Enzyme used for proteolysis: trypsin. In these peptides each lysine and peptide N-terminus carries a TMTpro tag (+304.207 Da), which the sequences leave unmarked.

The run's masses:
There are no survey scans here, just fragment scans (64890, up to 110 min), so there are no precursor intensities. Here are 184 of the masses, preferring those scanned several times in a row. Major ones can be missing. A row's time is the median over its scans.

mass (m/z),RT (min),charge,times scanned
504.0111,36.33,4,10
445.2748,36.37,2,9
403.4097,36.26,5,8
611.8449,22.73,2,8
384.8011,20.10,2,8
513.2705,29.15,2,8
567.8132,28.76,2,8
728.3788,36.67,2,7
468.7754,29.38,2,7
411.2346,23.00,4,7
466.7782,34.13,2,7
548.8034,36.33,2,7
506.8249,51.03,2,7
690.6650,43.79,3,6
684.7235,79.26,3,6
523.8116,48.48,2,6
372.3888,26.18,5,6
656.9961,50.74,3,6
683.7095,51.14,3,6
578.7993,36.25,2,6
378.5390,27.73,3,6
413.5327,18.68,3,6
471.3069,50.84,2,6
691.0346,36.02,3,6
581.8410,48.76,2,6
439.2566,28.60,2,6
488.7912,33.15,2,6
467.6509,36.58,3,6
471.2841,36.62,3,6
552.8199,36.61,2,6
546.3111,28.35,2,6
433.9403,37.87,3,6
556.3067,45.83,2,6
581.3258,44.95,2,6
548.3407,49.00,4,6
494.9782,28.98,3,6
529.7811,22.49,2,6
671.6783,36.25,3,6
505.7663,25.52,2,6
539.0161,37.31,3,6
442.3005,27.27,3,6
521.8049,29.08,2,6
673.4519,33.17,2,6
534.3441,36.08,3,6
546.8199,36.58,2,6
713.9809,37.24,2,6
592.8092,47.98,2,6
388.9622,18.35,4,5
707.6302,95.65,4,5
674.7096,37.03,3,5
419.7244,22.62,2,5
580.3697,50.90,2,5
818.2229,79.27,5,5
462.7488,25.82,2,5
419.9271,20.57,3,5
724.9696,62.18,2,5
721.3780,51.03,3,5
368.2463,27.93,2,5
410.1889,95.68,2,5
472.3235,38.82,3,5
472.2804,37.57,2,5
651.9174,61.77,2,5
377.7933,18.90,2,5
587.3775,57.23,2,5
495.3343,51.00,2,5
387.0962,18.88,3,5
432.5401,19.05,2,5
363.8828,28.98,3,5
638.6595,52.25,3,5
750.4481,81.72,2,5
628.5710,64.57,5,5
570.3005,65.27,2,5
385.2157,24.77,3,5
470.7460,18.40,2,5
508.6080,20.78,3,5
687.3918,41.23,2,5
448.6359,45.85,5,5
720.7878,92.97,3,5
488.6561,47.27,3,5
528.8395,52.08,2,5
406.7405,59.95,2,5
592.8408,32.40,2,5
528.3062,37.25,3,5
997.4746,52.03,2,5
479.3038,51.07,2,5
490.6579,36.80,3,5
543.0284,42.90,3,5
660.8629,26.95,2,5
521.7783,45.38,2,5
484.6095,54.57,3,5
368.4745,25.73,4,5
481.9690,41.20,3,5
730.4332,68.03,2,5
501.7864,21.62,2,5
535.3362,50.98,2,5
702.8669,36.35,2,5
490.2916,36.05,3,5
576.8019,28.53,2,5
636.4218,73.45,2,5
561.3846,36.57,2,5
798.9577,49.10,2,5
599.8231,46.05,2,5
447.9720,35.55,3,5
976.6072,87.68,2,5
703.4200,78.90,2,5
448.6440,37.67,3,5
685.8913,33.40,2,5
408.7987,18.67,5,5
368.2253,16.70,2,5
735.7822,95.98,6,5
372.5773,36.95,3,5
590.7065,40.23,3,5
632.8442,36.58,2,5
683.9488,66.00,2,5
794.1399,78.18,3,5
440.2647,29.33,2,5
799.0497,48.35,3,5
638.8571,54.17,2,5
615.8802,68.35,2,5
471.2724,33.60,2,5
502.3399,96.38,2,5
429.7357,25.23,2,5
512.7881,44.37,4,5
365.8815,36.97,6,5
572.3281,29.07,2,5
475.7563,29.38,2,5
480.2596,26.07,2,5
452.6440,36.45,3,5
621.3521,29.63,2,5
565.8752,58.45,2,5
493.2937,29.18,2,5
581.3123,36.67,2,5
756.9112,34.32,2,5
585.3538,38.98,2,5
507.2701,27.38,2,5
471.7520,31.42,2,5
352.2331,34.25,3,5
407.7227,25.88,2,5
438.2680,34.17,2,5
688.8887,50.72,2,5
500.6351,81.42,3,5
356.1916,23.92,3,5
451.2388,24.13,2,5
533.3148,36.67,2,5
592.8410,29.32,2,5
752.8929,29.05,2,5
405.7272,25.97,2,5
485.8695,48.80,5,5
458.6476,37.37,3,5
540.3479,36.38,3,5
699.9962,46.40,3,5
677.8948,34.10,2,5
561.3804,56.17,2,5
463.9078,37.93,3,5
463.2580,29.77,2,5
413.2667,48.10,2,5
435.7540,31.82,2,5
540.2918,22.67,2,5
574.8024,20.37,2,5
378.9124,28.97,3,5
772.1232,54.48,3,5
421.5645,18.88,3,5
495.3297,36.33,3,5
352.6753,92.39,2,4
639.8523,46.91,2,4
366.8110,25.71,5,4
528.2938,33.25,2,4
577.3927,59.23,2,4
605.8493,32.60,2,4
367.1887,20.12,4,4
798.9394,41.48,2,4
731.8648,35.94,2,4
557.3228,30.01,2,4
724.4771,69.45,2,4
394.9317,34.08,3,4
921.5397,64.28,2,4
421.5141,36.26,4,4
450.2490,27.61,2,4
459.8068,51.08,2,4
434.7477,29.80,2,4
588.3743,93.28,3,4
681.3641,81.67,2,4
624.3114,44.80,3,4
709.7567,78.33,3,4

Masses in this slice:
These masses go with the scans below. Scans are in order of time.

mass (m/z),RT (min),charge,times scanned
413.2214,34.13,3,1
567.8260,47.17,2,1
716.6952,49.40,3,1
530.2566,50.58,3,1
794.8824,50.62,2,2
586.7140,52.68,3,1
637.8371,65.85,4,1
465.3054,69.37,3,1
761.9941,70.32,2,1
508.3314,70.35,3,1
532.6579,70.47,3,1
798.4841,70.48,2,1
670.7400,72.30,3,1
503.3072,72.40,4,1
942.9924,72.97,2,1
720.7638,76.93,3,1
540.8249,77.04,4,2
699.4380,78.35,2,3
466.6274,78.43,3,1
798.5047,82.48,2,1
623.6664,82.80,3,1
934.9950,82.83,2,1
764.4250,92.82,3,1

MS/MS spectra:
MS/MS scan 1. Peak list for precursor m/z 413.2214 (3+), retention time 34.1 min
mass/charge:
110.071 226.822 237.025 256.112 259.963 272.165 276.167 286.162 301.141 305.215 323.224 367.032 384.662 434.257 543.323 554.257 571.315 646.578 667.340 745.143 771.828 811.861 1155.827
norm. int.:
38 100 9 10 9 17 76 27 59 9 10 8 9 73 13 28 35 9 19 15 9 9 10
Fragment ions:
y2 +TR	276.167
y4 +YD	554.257
y5 +L	667.340
b1 +E	434.257
b2 +H	571.315
b2²⁺	286.162
a2	543.323
immonium H	110.071
tag ion	305.215
Candidate: EHLYDTR
Confidence: medium, 70%
Other contenders: none of these [very low, 30%]

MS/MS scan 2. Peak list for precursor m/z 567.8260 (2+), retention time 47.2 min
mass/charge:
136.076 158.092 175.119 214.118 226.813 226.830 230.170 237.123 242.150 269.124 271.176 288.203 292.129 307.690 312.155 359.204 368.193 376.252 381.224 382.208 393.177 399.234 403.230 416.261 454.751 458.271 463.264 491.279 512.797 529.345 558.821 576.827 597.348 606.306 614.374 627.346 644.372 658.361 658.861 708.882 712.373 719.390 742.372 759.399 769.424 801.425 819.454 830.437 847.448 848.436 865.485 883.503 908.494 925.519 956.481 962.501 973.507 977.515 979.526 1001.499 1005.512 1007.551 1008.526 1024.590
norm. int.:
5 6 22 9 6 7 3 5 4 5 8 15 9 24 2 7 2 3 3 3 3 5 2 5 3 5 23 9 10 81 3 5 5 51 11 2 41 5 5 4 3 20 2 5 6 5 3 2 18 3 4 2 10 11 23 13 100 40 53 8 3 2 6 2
Fragment ions:
y1 +R	175.119
y2 +I	288.203
y3 +Q	416.261
y4 +I	529.345
y5 +D	644.372
y6 +D	759.399
b1 +A	376.252
b2 +D	491.279
b3 +D	606.306
b4 +I	719.390
b5 +Q	847.448
y1-NH3	158.092
y2-NH3	271.176
y3-NH3	399.234
y5-NH3	627.346
y6-NH3	742.372
a5	819.454
prec-H2O²⁺	558.821
Candidate: ADDIQIR
Confidence: high, 99%
Other contenders: none found

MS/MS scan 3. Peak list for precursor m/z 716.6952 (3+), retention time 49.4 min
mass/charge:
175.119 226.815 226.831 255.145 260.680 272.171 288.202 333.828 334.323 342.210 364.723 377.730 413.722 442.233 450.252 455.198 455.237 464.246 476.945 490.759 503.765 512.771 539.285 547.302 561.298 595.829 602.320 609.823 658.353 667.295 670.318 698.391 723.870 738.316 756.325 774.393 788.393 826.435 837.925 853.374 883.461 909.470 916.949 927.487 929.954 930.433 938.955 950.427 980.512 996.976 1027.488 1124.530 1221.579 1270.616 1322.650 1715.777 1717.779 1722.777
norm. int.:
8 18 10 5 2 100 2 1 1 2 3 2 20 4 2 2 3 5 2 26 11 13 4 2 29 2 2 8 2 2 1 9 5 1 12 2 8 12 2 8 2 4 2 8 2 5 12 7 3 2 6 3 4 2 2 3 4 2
Fragment ions:
y1 +R	175.119
y2 +P	272.171
y8	930.433
y9 +P	1027.488
y10 +P	1124.530
y12 +TP	1322.650
b4	826.435
b4²⁺	413.722
b5 +T	927.487
b5²⁺	464.246
b6²⁺ +P	512.771
b7²⁺ +P	561.298
b8²⁺ +P	609.823
b9²⁺ +P	658.353
b10²⁺ +M	723.870
b11²⁺ +E	788.393
b12²⁺ +V	837.925
b14²⁺ +SD	938.955
y2-NH3	255.145
b5-H2O	909.470
b5-H2O²⁺	455.237
b6-H2O²⁺	503.765
b14-H2O²⁺	929.954
int PPME	455.198
Candidate: RSYDTPPPPMEVSDPR
Confidence: high, 99%
Other contenders: none found

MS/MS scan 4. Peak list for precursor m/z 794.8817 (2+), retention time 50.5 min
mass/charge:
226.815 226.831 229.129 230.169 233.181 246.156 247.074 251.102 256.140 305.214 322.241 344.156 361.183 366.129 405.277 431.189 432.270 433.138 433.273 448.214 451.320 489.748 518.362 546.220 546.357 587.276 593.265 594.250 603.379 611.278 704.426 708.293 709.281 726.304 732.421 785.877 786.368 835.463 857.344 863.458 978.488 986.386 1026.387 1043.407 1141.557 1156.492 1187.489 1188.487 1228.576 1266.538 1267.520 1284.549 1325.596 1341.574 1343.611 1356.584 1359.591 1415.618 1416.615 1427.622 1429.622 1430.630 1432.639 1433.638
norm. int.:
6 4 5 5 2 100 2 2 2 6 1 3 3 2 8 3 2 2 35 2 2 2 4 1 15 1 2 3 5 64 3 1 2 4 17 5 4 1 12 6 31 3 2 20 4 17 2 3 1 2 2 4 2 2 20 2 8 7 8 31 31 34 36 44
Fragment ions:
y2 +AR	246.156
y3 +D	361.183
y4 +S	448.214
y5 +Y	611.278
y6 +D	726.304
y7 +M	857.344
y8 +E	986.386
y9 +G	1043.407
y10 +I	1156.492
b1 +Q	433.273
b2 +I	546.357
b3 +G	603.379
b4 +E	732.421
b5 +M	863.458
b6 +D	978.488
b7 +Y	1141.557
b8 +S	1228.576
b9 +D	1343.611
y2-NH3	229.129
y3-NH3	344.156
y4-NH3	431.189
y5-H2O	593.265
y5-NH3	594.250
y6-H2O	708.293
y6-NH3	709.281
y9-NH3	1026.387
b9-H2O	1325.596
a1	405.277
a2	518.362
a4	704.426
a5	835.463
prec-H2O²⁺	785.877
prec-NH3²⁺	786.368
int MD	247.074
int YS	251.102
int DYS	366.129
int GEMD	433.138
tag ion	305.214
Candidate: QIGEMDYSDAR
Confidence: high, 99%
Other contenders: none found

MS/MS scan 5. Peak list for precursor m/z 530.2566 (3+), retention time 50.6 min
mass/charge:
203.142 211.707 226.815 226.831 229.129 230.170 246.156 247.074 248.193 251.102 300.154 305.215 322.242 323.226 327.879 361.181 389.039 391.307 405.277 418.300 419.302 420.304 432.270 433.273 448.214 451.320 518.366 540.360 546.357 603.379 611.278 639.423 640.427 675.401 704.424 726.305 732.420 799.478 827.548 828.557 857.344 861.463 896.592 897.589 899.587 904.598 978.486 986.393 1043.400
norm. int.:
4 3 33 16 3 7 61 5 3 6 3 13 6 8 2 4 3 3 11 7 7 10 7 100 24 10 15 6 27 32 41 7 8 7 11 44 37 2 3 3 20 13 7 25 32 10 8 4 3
Same neutral mass as scan 4, in a different charge state and at about the same time. Recurring here: that scan's y2, y3, y4, y5, y6, y7, y8 and y9.
Fragment ions:
y2 +AR	246.156
y3 +D	361.181
y4 +S	448.214
y5 +Y	611.278
y6 +D	726.305
y7 +M	857.344
y8 +E	986.393
y9 +G	1043.400
b1 +Q	433.273
b2 +I	546.357
b3 +G	603.379
b4 +E	732.420
b6 +MD	978.486
y2-NH3	229.129
a1	405.277
a2	518.366
a4	704.424
int MD	247.074
int YS	251.102
int IGE	300.154
tag ion	305.215
Candidate: QIGEMDYSDAR
Confidence: high, 99%
Other contenders: none found

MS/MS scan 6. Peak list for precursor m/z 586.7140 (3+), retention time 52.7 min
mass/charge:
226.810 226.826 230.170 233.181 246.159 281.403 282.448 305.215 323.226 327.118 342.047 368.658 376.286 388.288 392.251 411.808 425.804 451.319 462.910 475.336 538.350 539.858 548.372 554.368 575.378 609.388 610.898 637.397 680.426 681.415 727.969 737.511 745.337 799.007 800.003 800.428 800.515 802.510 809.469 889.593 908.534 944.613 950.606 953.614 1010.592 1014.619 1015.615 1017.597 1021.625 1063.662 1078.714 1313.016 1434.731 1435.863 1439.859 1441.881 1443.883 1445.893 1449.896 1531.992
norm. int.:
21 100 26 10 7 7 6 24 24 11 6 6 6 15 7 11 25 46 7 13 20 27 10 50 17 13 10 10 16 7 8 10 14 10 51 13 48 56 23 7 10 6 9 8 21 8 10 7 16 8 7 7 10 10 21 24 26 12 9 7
Fragment ions:
y1 +K	451.319
y2 +S	538.350
y3 +A	609.388
y4 +A	680.426
y5 +E	809.469
y6 +V	908.534
y7 +L	1021.625
b1 +K	737.511
b2²⁺ +L	425.804
b3²⁺ +V	475.336
b4 +E	1078.714
b4²⁺	539.858
b5²⁺ +A	575.378
b6²⁺ +A	610.898
tag ion	305.215
Candidate: KLVEAASK
Confidence: high, 99%
Other contenders: none found

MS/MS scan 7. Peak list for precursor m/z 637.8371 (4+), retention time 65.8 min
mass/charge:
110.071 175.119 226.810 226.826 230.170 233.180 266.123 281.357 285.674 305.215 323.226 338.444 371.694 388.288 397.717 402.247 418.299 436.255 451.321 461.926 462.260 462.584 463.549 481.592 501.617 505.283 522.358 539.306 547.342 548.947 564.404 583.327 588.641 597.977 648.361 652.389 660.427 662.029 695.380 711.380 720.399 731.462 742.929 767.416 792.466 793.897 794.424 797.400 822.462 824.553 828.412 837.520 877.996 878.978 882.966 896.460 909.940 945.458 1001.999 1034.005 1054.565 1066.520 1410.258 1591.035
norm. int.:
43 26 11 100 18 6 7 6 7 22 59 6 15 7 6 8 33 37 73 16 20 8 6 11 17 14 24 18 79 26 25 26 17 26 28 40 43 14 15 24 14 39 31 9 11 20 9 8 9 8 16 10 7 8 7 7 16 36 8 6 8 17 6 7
Fragment ions: no ion series assigned
Candidate: not identified

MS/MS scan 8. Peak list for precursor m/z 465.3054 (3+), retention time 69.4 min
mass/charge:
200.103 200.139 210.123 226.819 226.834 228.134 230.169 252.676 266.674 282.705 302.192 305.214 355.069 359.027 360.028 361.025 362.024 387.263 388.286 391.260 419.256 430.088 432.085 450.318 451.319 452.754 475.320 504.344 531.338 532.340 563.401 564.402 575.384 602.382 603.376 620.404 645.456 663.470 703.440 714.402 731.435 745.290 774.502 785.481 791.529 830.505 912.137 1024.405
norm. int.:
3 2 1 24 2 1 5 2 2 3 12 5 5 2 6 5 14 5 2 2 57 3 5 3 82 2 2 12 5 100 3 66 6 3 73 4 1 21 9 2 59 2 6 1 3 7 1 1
Fragment ions:
y1 +K	451.319
y2 +L	564.402
y2²⁺	282.705
y3 +V	663.470
y4 +Q	791.529
b1 +N	419.256
b2 +L	532.340
b3 +A	603.376
b4 +Q	731.435
b5 +V	830.505
y3-H2O	645.456
y4-NH3	774.502
b4-NH3	714.402
a1	391.260
a2	504.344
a3	575.384
a4	703.440
int AQ	200.103
int QV-CO	200.139
int QV	228.134
tag ion	305.214
Candidate: NLAQVLK
Confidence: high, 99%
Other contenders: none found

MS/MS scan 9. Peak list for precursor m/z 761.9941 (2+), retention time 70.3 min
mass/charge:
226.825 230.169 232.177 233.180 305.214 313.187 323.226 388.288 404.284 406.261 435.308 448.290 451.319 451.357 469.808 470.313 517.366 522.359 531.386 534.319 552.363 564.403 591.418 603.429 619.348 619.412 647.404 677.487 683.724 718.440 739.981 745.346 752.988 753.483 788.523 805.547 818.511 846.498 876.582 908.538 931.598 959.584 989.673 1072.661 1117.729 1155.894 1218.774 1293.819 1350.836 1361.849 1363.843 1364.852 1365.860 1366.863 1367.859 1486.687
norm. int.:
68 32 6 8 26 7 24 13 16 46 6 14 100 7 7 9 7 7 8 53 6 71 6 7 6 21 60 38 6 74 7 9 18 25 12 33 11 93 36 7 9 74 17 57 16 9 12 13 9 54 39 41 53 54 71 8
Fragment ions:
y1 +K	451.319
y2 +I	564.403
y3 +I	677.487
y4 +Q	805.547
y5 +A	876.582
y6 +L	989.673
y7 +Q	1117.729
b1 +T	406.261
b2 +Q	534.319
b3 +L	647.404
b4 +A	718.440
b5 +Q	846.498
b6 +I	959.584
b7 +I	1072.661
y4-NH3	788.523
a3	619.412
prec-H2O²⁺	752.988
prec-NH3²⁺	753.483
int QLA	313.187
tag ion	305.214
Candidate: TQLAQIIK
Confidence: high, 99%
Other contenders: none found

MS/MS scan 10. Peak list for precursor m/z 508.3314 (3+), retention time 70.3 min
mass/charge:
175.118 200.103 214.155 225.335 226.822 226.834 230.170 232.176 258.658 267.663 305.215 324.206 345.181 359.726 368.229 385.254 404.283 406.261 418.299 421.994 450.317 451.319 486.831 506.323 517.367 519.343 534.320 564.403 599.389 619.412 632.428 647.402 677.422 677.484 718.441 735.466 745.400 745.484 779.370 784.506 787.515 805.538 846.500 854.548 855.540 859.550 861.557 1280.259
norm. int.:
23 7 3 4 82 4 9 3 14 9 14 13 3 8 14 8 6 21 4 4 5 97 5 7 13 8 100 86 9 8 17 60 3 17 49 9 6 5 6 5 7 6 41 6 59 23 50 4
Same neutral mass as scan 9, at another charge and at about the same time. The peaks in common include that scan's b2, b3, b4, b5, y1, y2, y3 and y4.
Fragment ions:
y1 +K	451.319
y2 +I	564.403
y3 +I	677.484
y4 +Q	805.538
b1 +T	406.261
b2 +Q	534.320
b3 +L	647.402
b4 +A	718.441
b5 +Q	846.500
y5-NH3	859.550
a2	506.323
a3	619.412
int AQ	200.103
tag ion	305.215
Candidate: TQLAQIIK
Confidence: high, 99%
Other contenders: none found

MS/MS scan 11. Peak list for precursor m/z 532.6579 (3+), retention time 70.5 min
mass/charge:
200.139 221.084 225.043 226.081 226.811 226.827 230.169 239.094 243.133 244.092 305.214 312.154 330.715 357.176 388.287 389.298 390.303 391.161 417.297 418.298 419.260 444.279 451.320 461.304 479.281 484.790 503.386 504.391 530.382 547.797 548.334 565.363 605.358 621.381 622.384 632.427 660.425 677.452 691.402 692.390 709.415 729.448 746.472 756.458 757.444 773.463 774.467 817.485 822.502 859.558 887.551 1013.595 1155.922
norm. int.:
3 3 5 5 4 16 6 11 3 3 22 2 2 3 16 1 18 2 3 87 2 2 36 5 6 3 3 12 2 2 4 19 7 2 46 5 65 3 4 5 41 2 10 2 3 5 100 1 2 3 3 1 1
Fragment ions:
y1 +K	451.320
y2 +N	565.363
y3 +G	622.384
y4 +S	709.415
y5 +L	822.502
b1 +I	418.298
b3 +LE	660.425
b4 +N	774.467
b5 +L	887.551
y2-NH3	548.334
y3-NH3	605.358
y4-H2O	691.402
y4-NH3	692.390
b4-H2O	756.458
b4-NH3	757.444
b7-H2O	1013.595
a1	390.303
a2	503.386
a3	632.427
a4	746.472
a5	859.558
int EN-H2O	226.081
int LE	243.133
int EN	244.092
int LEN	357.176
tag ion	305.214
Candidate: ILENLSGNK
Confidence: high, 99%
Other contenders: none found

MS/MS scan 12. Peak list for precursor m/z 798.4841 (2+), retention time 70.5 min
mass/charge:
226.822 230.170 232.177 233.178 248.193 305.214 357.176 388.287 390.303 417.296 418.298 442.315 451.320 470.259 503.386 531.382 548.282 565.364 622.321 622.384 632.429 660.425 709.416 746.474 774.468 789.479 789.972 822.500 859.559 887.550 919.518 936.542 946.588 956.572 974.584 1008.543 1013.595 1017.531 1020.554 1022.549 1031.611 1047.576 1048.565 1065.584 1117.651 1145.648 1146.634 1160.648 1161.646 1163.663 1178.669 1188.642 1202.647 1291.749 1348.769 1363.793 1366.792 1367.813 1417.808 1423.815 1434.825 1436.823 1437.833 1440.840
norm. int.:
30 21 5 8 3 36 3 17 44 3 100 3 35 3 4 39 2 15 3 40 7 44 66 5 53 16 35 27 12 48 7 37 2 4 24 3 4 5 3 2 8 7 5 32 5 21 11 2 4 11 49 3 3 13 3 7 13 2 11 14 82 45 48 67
The same neutral mass as scan 11, in a different charge state and at about the same time. Shared peaks include scan 11's b3, b4, b5, y1, y2, y3, y4 and y5.
Fragment ions:
y1 +K	451.320
y2 +N	565.364
y3 +G	622.384
y4 +S	709.416
y5 +L	822.500
y6 +N	936.542
y7 +E	1065.584
y8 +L	1178.669
b1 +I	418.298
b2 +L	531.382
b3 +E	660.425
b4 +N	774.468
b5 +L	887.550
b6 +S	974.584
b7 +G	1031.611
b8 +N	1145.648
y6-NH3	919.518
y7-H2O	1047.576
y7-NH3	1048.565
y8-NH3	1161.646
b6-H2O	956.572
b7-H2O	1013.595
a1	390.303
a2	503.386
a3	632.429
a4	746.474
a5	859.559
a6	946.588
a8	1117.651
prec-H2O²⁺	789.479
prec-NH3²⁺	789.972
int LEN	357.176
int LENL	470.259
tag ion	305.214
Candidate: ILENLSGNK
Confidence: high, 99%
Other contenders: none found

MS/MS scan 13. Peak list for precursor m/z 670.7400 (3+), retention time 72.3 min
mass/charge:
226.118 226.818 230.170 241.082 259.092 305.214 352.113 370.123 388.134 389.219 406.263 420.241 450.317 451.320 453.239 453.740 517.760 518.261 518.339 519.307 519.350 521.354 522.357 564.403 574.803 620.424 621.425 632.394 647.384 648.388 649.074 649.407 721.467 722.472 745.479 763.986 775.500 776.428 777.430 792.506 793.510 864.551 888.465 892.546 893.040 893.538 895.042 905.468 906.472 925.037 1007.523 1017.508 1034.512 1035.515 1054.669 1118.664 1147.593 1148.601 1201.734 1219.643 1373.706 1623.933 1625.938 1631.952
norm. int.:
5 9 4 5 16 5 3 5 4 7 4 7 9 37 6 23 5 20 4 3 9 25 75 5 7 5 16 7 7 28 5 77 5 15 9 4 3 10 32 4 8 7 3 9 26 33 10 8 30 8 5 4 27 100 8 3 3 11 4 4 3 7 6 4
Fragment ions:
y1 +K	451.320
y7	1118.664
b1 +D	420.241
b2 +V	519.307
b3 +I	632.394
b4 +L	745.479
b5 +F	892.546
y7-CH4SO	1054.669
y8-CH4SO	1201.734
prec-CH4SO³⁺	649.407
tag ion	305.214
Candidate: DVILFPAM[Oxidation]RPVK
Confidence: fairly high, 90%
Other contenders: none found
Another precursor seems to contribute: TLEEEEIAATVAK/3 at m/z 671.38, with b2 519.350, y2 522.357, y3 621.425, b3 648.388, y4 722.472, b4 777.430, y5 793.510, y6 864.551, b5 906.472, b6 1035.515, b7 1148.601, b8 1219.643

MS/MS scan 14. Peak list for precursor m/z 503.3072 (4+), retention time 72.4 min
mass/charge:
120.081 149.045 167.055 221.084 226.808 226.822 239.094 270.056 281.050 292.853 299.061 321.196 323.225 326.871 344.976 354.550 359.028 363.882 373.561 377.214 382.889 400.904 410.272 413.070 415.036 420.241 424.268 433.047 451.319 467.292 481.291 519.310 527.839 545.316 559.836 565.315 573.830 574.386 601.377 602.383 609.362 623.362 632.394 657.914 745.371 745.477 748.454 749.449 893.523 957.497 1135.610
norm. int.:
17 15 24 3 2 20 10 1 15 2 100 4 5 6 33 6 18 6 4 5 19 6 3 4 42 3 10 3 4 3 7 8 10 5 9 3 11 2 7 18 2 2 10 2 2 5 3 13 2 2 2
The same neutral mass as scan 13, at another charge and at about the same time. Recurring here: that scan's b1, b2, b3, b4 and y1.
Fragment ions:
y1 +K	451.319
y7²⁺	559.836
y7³⁺	373.561
b1 +D	420.241
b2 +V	519.310
b3 +I	632.394
b4 +L	745.477
y7-CH4SO²⁺	527.839
immonium F	120.081
Candidate: DVILFPAM[Oxidation]RPVK
Confidence: fairly high, 90%
Other contenders: none found

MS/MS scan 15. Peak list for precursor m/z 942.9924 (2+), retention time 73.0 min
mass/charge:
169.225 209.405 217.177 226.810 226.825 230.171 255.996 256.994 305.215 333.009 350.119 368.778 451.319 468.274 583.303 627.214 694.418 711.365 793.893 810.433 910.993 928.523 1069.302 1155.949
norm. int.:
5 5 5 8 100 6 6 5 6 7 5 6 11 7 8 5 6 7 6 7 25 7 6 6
Fragment ions:
y1 +K	451.319
y3 +GW	694.418
y5 +SF	928.523
b1 +Y	468.274
b2 +D	583.303
b3 +Q	711.365
b4 +V	810.433
prec-CH4SO²⁺	910.993
tag ion	305.215
Candidate: YDQVM[Oxidation]SFGWK
Confidence: high, 99%
Other contenders: none found

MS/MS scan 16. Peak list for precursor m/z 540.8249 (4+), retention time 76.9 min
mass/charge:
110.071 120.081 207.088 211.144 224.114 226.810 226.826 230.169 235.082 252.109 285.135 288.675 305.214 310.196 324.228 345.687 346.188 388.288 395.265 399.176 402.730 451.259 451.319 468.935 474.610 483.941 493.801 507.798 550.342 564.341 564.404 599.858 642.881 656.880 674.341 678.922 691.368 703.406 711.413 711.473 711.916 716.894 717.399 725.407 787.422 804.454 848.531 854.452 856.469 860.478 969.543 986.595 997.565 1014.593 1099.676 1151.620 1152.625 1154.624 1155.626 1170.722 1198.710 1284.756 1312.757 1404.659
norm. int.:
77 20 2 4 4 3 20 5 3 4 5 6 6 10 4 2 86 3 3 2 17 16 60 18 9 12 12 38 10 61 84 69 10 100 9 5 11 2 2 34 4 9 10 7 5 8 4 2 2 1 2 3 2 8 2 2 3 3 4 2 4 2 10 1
Fragment ions:
y1 +K	451.319
y2 +L	564.404
y3 +F	711.473
y4 +H	848.531
y9²⁺	678.922
b2²⁺ +RD	288.675
b3 +D	691.368
b3²⁺	346.188
b4 +I	804.454
b4²⁺	402.730
b5²⁺ +P	451.259
b6 +L	1014.593
b6²⁺	507.798
b7²⁺ +L	564.341
b8 +A	1198.710
b8²⁺	599.858
b9 +N	1312.757
b9²⁺	656.880
b10²⁺ +H	725.407
b10³⁺	483.941
b3-NH3	674.341
b4-NH3	787.422
b6-NH3	997.565
b10-NH3²⁺	716.894
a6	986.595
a8	1170.722
a9	1284.756
int IP	211.144
int NH-CO	224.114
int NH	252.109
int HF	285.135
int IPL	324.228
int PLLA	395.265
int NHF	399.176
immonium H	110.071
immonium F	120.081
tag ion	305.214
b10-NH3²⁺ iso1	717.399
Candidate: RDDIPLLANHFLK
Confidence: high, 99%
Other contenders: none found

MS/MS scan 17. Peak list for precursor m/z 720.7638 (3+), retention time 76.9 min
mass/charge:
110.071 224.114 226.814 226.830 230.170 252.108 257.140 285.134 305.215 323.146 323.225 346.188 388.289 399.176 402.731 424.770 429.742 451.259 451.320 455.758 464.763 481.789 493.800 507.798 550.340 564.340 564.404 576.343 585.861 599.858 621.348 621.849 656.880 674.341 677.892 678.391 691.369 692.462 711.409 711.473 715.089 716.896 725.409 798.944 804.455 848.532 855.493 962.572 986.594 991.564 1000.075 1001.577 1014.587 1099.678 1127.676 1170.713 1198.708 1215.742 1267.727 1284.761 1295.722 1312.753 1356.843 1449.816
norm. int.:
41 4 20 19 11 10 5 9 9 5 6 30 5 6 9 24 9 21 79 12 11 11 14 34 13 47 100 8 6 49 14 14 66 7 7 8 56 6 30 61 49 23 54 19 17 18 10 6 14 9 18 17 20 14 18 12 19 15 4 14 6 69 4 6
Same neutral mass as scan 16, at another charge and at about the same time. Shared peaks include that scan's b8²⁺, b9, b9²⁺, b10²⁺, y1, y2, y3 and y4.
Fragment ions:
y1 +K	451.320
y2 +L	564.404
y3 +F	711.473
y4 +H	848.532
y4²⁺	424.770
y5 +N	962.572
y5²⁺	481.789
y9	1356.843
b2 +RD	576.343
b3 +D	691.369
b3²⁺	346.188
b4 +I	804.455
b4²⁺	402.731
b5²⁺ +P	451.259
b6 +L	1014.587
b6²⁺	507.798
b7 +L	1127.676
b7²⁺	564.340
b8 +A	1198.708
b8²⁺	599.858
b9 +N	1312.753
b9²⁺	656.880
b10 +H	1449.816
b10²⁺	725.409
b11²⁺ +F	798.944
b12²⁺ +L	855.493
b3-NH3	674.341
b9-NH3	1295.722
b10-NH3²⁺	716.896
a6	986.594
a7	1099.678
a8	1170.713
a9	1284.761
prec-NH3³⁺	715.089
int NH-CO	224.114
int NH	252.108
int HF-CO	257.140
int HF	285.134
int ANH	323.146
int NHF	399.176
immonium H	110.071
tag ion	305.215
Candidate: RDDIPLLANHFLK
Confidence: high, 99%
Other contenders: none found

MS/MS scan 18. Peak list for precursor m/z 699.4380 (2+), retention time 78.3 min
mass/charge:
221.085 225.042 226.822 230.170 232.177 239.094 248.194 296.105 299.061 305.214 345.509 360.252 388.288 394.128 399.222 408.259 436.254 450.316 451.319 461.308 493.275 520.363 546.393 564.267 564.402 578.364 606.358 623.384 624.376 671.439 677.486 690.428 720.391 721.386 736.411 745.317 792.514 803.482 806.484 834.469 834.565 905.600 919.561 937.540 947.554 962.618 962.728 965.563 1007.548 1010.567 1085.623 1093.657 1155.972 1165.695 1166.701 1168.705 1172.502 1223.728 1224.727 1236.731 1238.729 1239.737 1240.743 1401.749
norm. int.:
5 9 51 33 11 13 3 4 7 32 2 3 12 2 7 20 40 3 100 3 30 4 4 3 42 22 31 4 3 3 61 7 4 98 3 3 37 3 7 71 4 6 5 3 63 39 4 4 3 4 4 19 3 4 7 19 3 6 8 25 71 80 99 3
Fragment ions:
y1 +K	451.319
y2 +I	564.402
y3 +L	677.486
y4 +D	792.514
y5 +I	905.600
y6 +G	962.618
b1 +M	436.254
b2 +G	493.275
b3 +I	606.358
b4 +D	721.386
b5 +L	834.469
b6 +I	947.554
y2-H2O	546.393
a1	408.259
a3	578.364
a6	919.561
prec-H2O²⁺	690.428
int GIDL	399.222
tag ion	305.214
Candidate: MGIDLIK
Confidence: high, 99%
Other contenders: none found

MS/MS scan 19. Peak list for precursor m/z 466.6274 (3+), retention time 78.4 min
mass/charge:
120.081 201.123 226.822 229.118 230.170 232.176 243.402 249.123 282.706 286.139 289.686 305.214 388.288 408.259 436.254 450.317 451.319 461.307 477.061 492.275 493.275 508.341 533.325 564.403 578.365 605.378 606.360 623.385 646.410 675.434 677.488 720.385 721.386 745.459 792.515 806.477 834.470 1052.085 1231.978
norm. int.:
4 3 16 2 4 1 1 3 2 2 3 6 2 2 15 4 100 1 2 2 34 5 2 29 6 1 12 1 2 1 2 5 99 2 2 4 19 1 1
The same neutral mass as scan 18, at another charge and at about the same time. Recurring here: scan 18's b2, b3, b4, b5, y1, y2, y3 and y4.
Fragment ions:
y1 +K	451.319
y2 +I	564.403
y2²⁺	282.706
y3 +L	677.488
y4 +D	792.515
b1 +M	436.254
b2 +G	493.275
b3 +I	606.360
b4 +D	721.386
b5 +L	834.470
a1	408.259
a3	578.365
a5	806.477
int ID-CO	201.123
int ID	229.118
int GID	286.139
tag ion	305.214
Candidate: MGIDLIK
Confidence: high, 99%
Other contenders: none found

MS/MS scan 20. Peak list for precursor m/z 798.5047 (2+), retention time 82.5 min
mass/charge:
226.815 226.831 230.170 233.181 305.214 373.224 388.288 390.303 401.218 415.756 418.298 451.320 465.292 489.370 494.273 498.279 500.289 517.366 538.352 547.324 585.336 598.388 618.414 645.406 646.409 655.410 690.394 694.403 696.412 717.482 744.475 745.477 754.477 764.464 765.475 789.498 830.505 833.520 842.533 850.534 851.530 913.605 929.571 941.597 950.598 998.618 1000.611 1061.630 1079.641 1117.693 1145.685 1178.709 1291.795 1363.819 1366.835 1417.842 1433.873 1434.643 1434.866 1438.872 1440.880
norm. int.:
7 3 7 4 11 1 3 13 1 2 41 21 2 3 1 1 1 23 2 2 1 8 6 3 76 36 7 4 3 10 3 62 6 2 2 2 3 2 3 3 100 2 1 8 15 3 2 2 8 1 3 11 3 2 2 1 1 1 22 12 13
Fragment ions:
y1 +K	451.320
y2 +F	598.388
y3 +G	655.410
y4 +V	754.477
y5 +P	851.530
y6 +V	950.598
y7 +E	1079.641
y8 +V	1178.709
b1 +L	418.298
b2 +V	517.366
b3 +E	646.409
b4 +V	745.477
b5 +P	842.533
b6 +V	941.597
b7 +G	998.618
b8 +F	1145.685
y7-H2O	1061.630
a1	390.303
a2	489.370
a3	618.414
a4	717.482
a6	913.605
a8	1117.693
prec-H2O²⁺	789.498
int PVGF	401.218
tag ion	305.214
Candidate: LVEVPVGFK
Confidence: high, 99%
Other contenders: none found

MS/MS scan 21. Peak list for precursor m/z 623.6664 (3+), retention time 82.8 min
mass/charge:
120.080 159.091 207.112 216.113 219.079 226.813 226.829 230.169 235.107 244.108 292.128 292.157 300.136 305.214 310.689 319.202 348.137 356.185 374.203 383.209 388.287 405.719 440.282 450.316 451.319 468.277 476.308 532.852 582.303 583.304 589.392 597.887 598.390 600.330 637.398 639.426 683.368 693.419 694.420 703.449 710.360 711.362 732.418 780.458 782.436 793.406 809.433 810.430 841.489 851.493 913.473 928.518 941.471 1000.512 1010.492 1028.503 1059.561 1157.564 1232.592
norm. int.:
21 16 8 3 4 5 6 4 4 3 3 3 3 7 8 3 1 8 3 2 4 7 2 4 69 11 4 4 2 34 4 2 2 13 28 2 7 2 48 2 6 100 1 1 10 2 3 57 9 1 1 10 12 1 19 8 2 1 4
Relative to scan 15, the neutral mass is about 15.99 Da lighter. Recurring here: scan 15's b1, b2, b3, b4, y1, y3 and y5.
Fragment ions:
y1 +K	451.319
y2 +W	637.398
y2²⁺	319.202
y3 +G	694.420
y4 +F	841.489
y5 +S	928.518
y6 +M	1059.561
b1 +Y	468.277
b2 +D	583.304
b3 +Q	711.362
b4 +V	810.430
b5 +M	941.471
b6 +S	1028.503
b8 +FG	1232.592
y2-NH3²⁺	310.689
b4-NH3	793.406
b6-H2O	1010.492
b7-H2O	1157.564
a1	440.282
a3	683.368
a4	782.436
a5	913.473
a6	1000.512
int SF-CO	207.112
int GW-CO	216.113
int MS	219.079
int SF	235.107
int GW	244.108
int SFG	292.128
immonium F	120.080
immonium W	159.091
tag ion	305.214
Candidate: YDQVMSFGWK
Confidence: high, 99%
Other contenders: none found

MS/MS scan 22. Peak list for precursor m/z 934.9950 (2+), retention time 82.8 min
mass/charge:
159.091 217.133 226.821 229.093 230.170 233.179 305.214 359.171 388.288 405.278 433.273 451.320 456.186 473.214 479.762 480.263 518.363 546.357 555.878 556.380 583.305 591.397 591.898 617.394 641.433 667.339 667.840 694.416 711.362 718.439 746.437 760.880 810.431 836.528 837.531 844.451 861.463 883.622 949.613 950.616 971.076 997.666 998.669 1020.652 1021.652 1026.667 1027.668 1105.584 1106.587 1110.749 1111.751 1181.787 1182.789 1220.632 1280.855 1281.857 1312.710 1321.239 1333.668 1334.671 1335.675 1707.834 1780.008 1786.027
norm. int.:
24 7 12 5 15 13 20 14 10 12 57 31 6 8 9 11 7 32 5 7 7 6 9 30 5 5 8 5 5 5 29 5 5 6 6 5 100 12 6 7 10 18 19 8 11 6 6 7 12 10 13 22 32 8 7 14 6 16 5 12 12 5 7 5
The same neutral mass as scan 21, in a different charge state and at about the same time. The peaks in common include that scan's b2, b3, b4, y1 and y3.
Fragment ions:
y1 +K	451.320
y3 +GW	694.416
b2 +YD	583.305
b3 +Q	711.362
b4 +V	810.431
immonium W	159.091
tag ion	305.214
Candidate: YDQVMSFGWK
Confidence: fairly high, 90%
Other contenders: none found

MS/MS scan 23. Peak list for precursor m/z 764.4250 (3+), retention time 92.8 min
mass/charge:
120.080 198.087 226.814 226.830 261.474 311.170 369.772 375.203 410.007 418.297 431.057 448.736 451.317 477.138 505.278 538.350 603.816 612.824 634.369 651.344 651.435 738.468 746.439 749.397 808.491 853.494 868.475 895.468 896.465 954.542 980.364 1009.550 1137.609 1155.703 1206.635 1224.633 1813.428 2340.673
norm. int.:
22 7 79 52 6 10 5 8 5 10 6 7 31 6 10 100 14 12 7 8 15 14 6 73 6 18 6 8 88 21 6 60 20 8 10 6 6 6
Fragment ions:
y1 +K	451.317
y2 +S	538.350
y3 +L	651.435
y4 +S	738.468
y5 +D	853.494
y6 +T	954.542
b1 +L	418.297
b3 +SE	634.369
b4 +D	749.397
b5 +F	896.465
b6 +L	1009.550
b7 +Q	1137.609
b8 +S	1224.633
b8-H2O	1206.635
a5	868.475
immonium F	120.080
Candidate: LSEDFLQSLTDSLSK
Confidence: high, 99%
Other contenders: none found

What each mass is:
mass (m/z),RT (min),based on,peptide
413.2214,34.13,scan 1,EHLYDTR (uncertain)
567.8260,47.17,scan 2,ADDIQIR
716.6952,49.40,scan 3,RSYDTPPPPMEVSDPR
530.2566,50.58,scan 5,QIGEMDYSDAR
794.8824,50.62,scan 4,QIGEMDYSDAR
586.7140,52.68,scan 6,KLVEAASK
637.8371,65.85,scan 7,unknown
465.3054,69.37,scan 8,NLAQVLK
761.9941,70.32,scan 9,TQLAQIIK
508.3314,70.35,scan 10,TQLAQIIK
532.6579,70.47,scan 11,ILENLSGNK
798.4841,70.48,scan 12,ILENLSGNK
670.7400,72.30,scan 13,DVILFPAM[Oxidation]RPVK
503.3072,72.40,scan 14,DVILFPAM[Oxidation]RPVK
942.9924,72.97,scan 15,YDQVM[Oxidation]SFGWK
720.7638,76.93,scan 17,RDDIPLLANHFLK
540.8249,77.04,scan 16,RDDIPLLANHFLK
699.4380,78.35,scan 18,MGIDLIK
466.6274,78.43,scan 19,MGIDLIK
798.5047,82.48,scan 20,LVEVPVGFK
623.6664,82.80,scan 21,YDQVMSFGWK
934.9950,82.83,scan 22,YDQVMSFGWK
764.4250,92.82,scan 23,LSEDFLQSLTDSLSK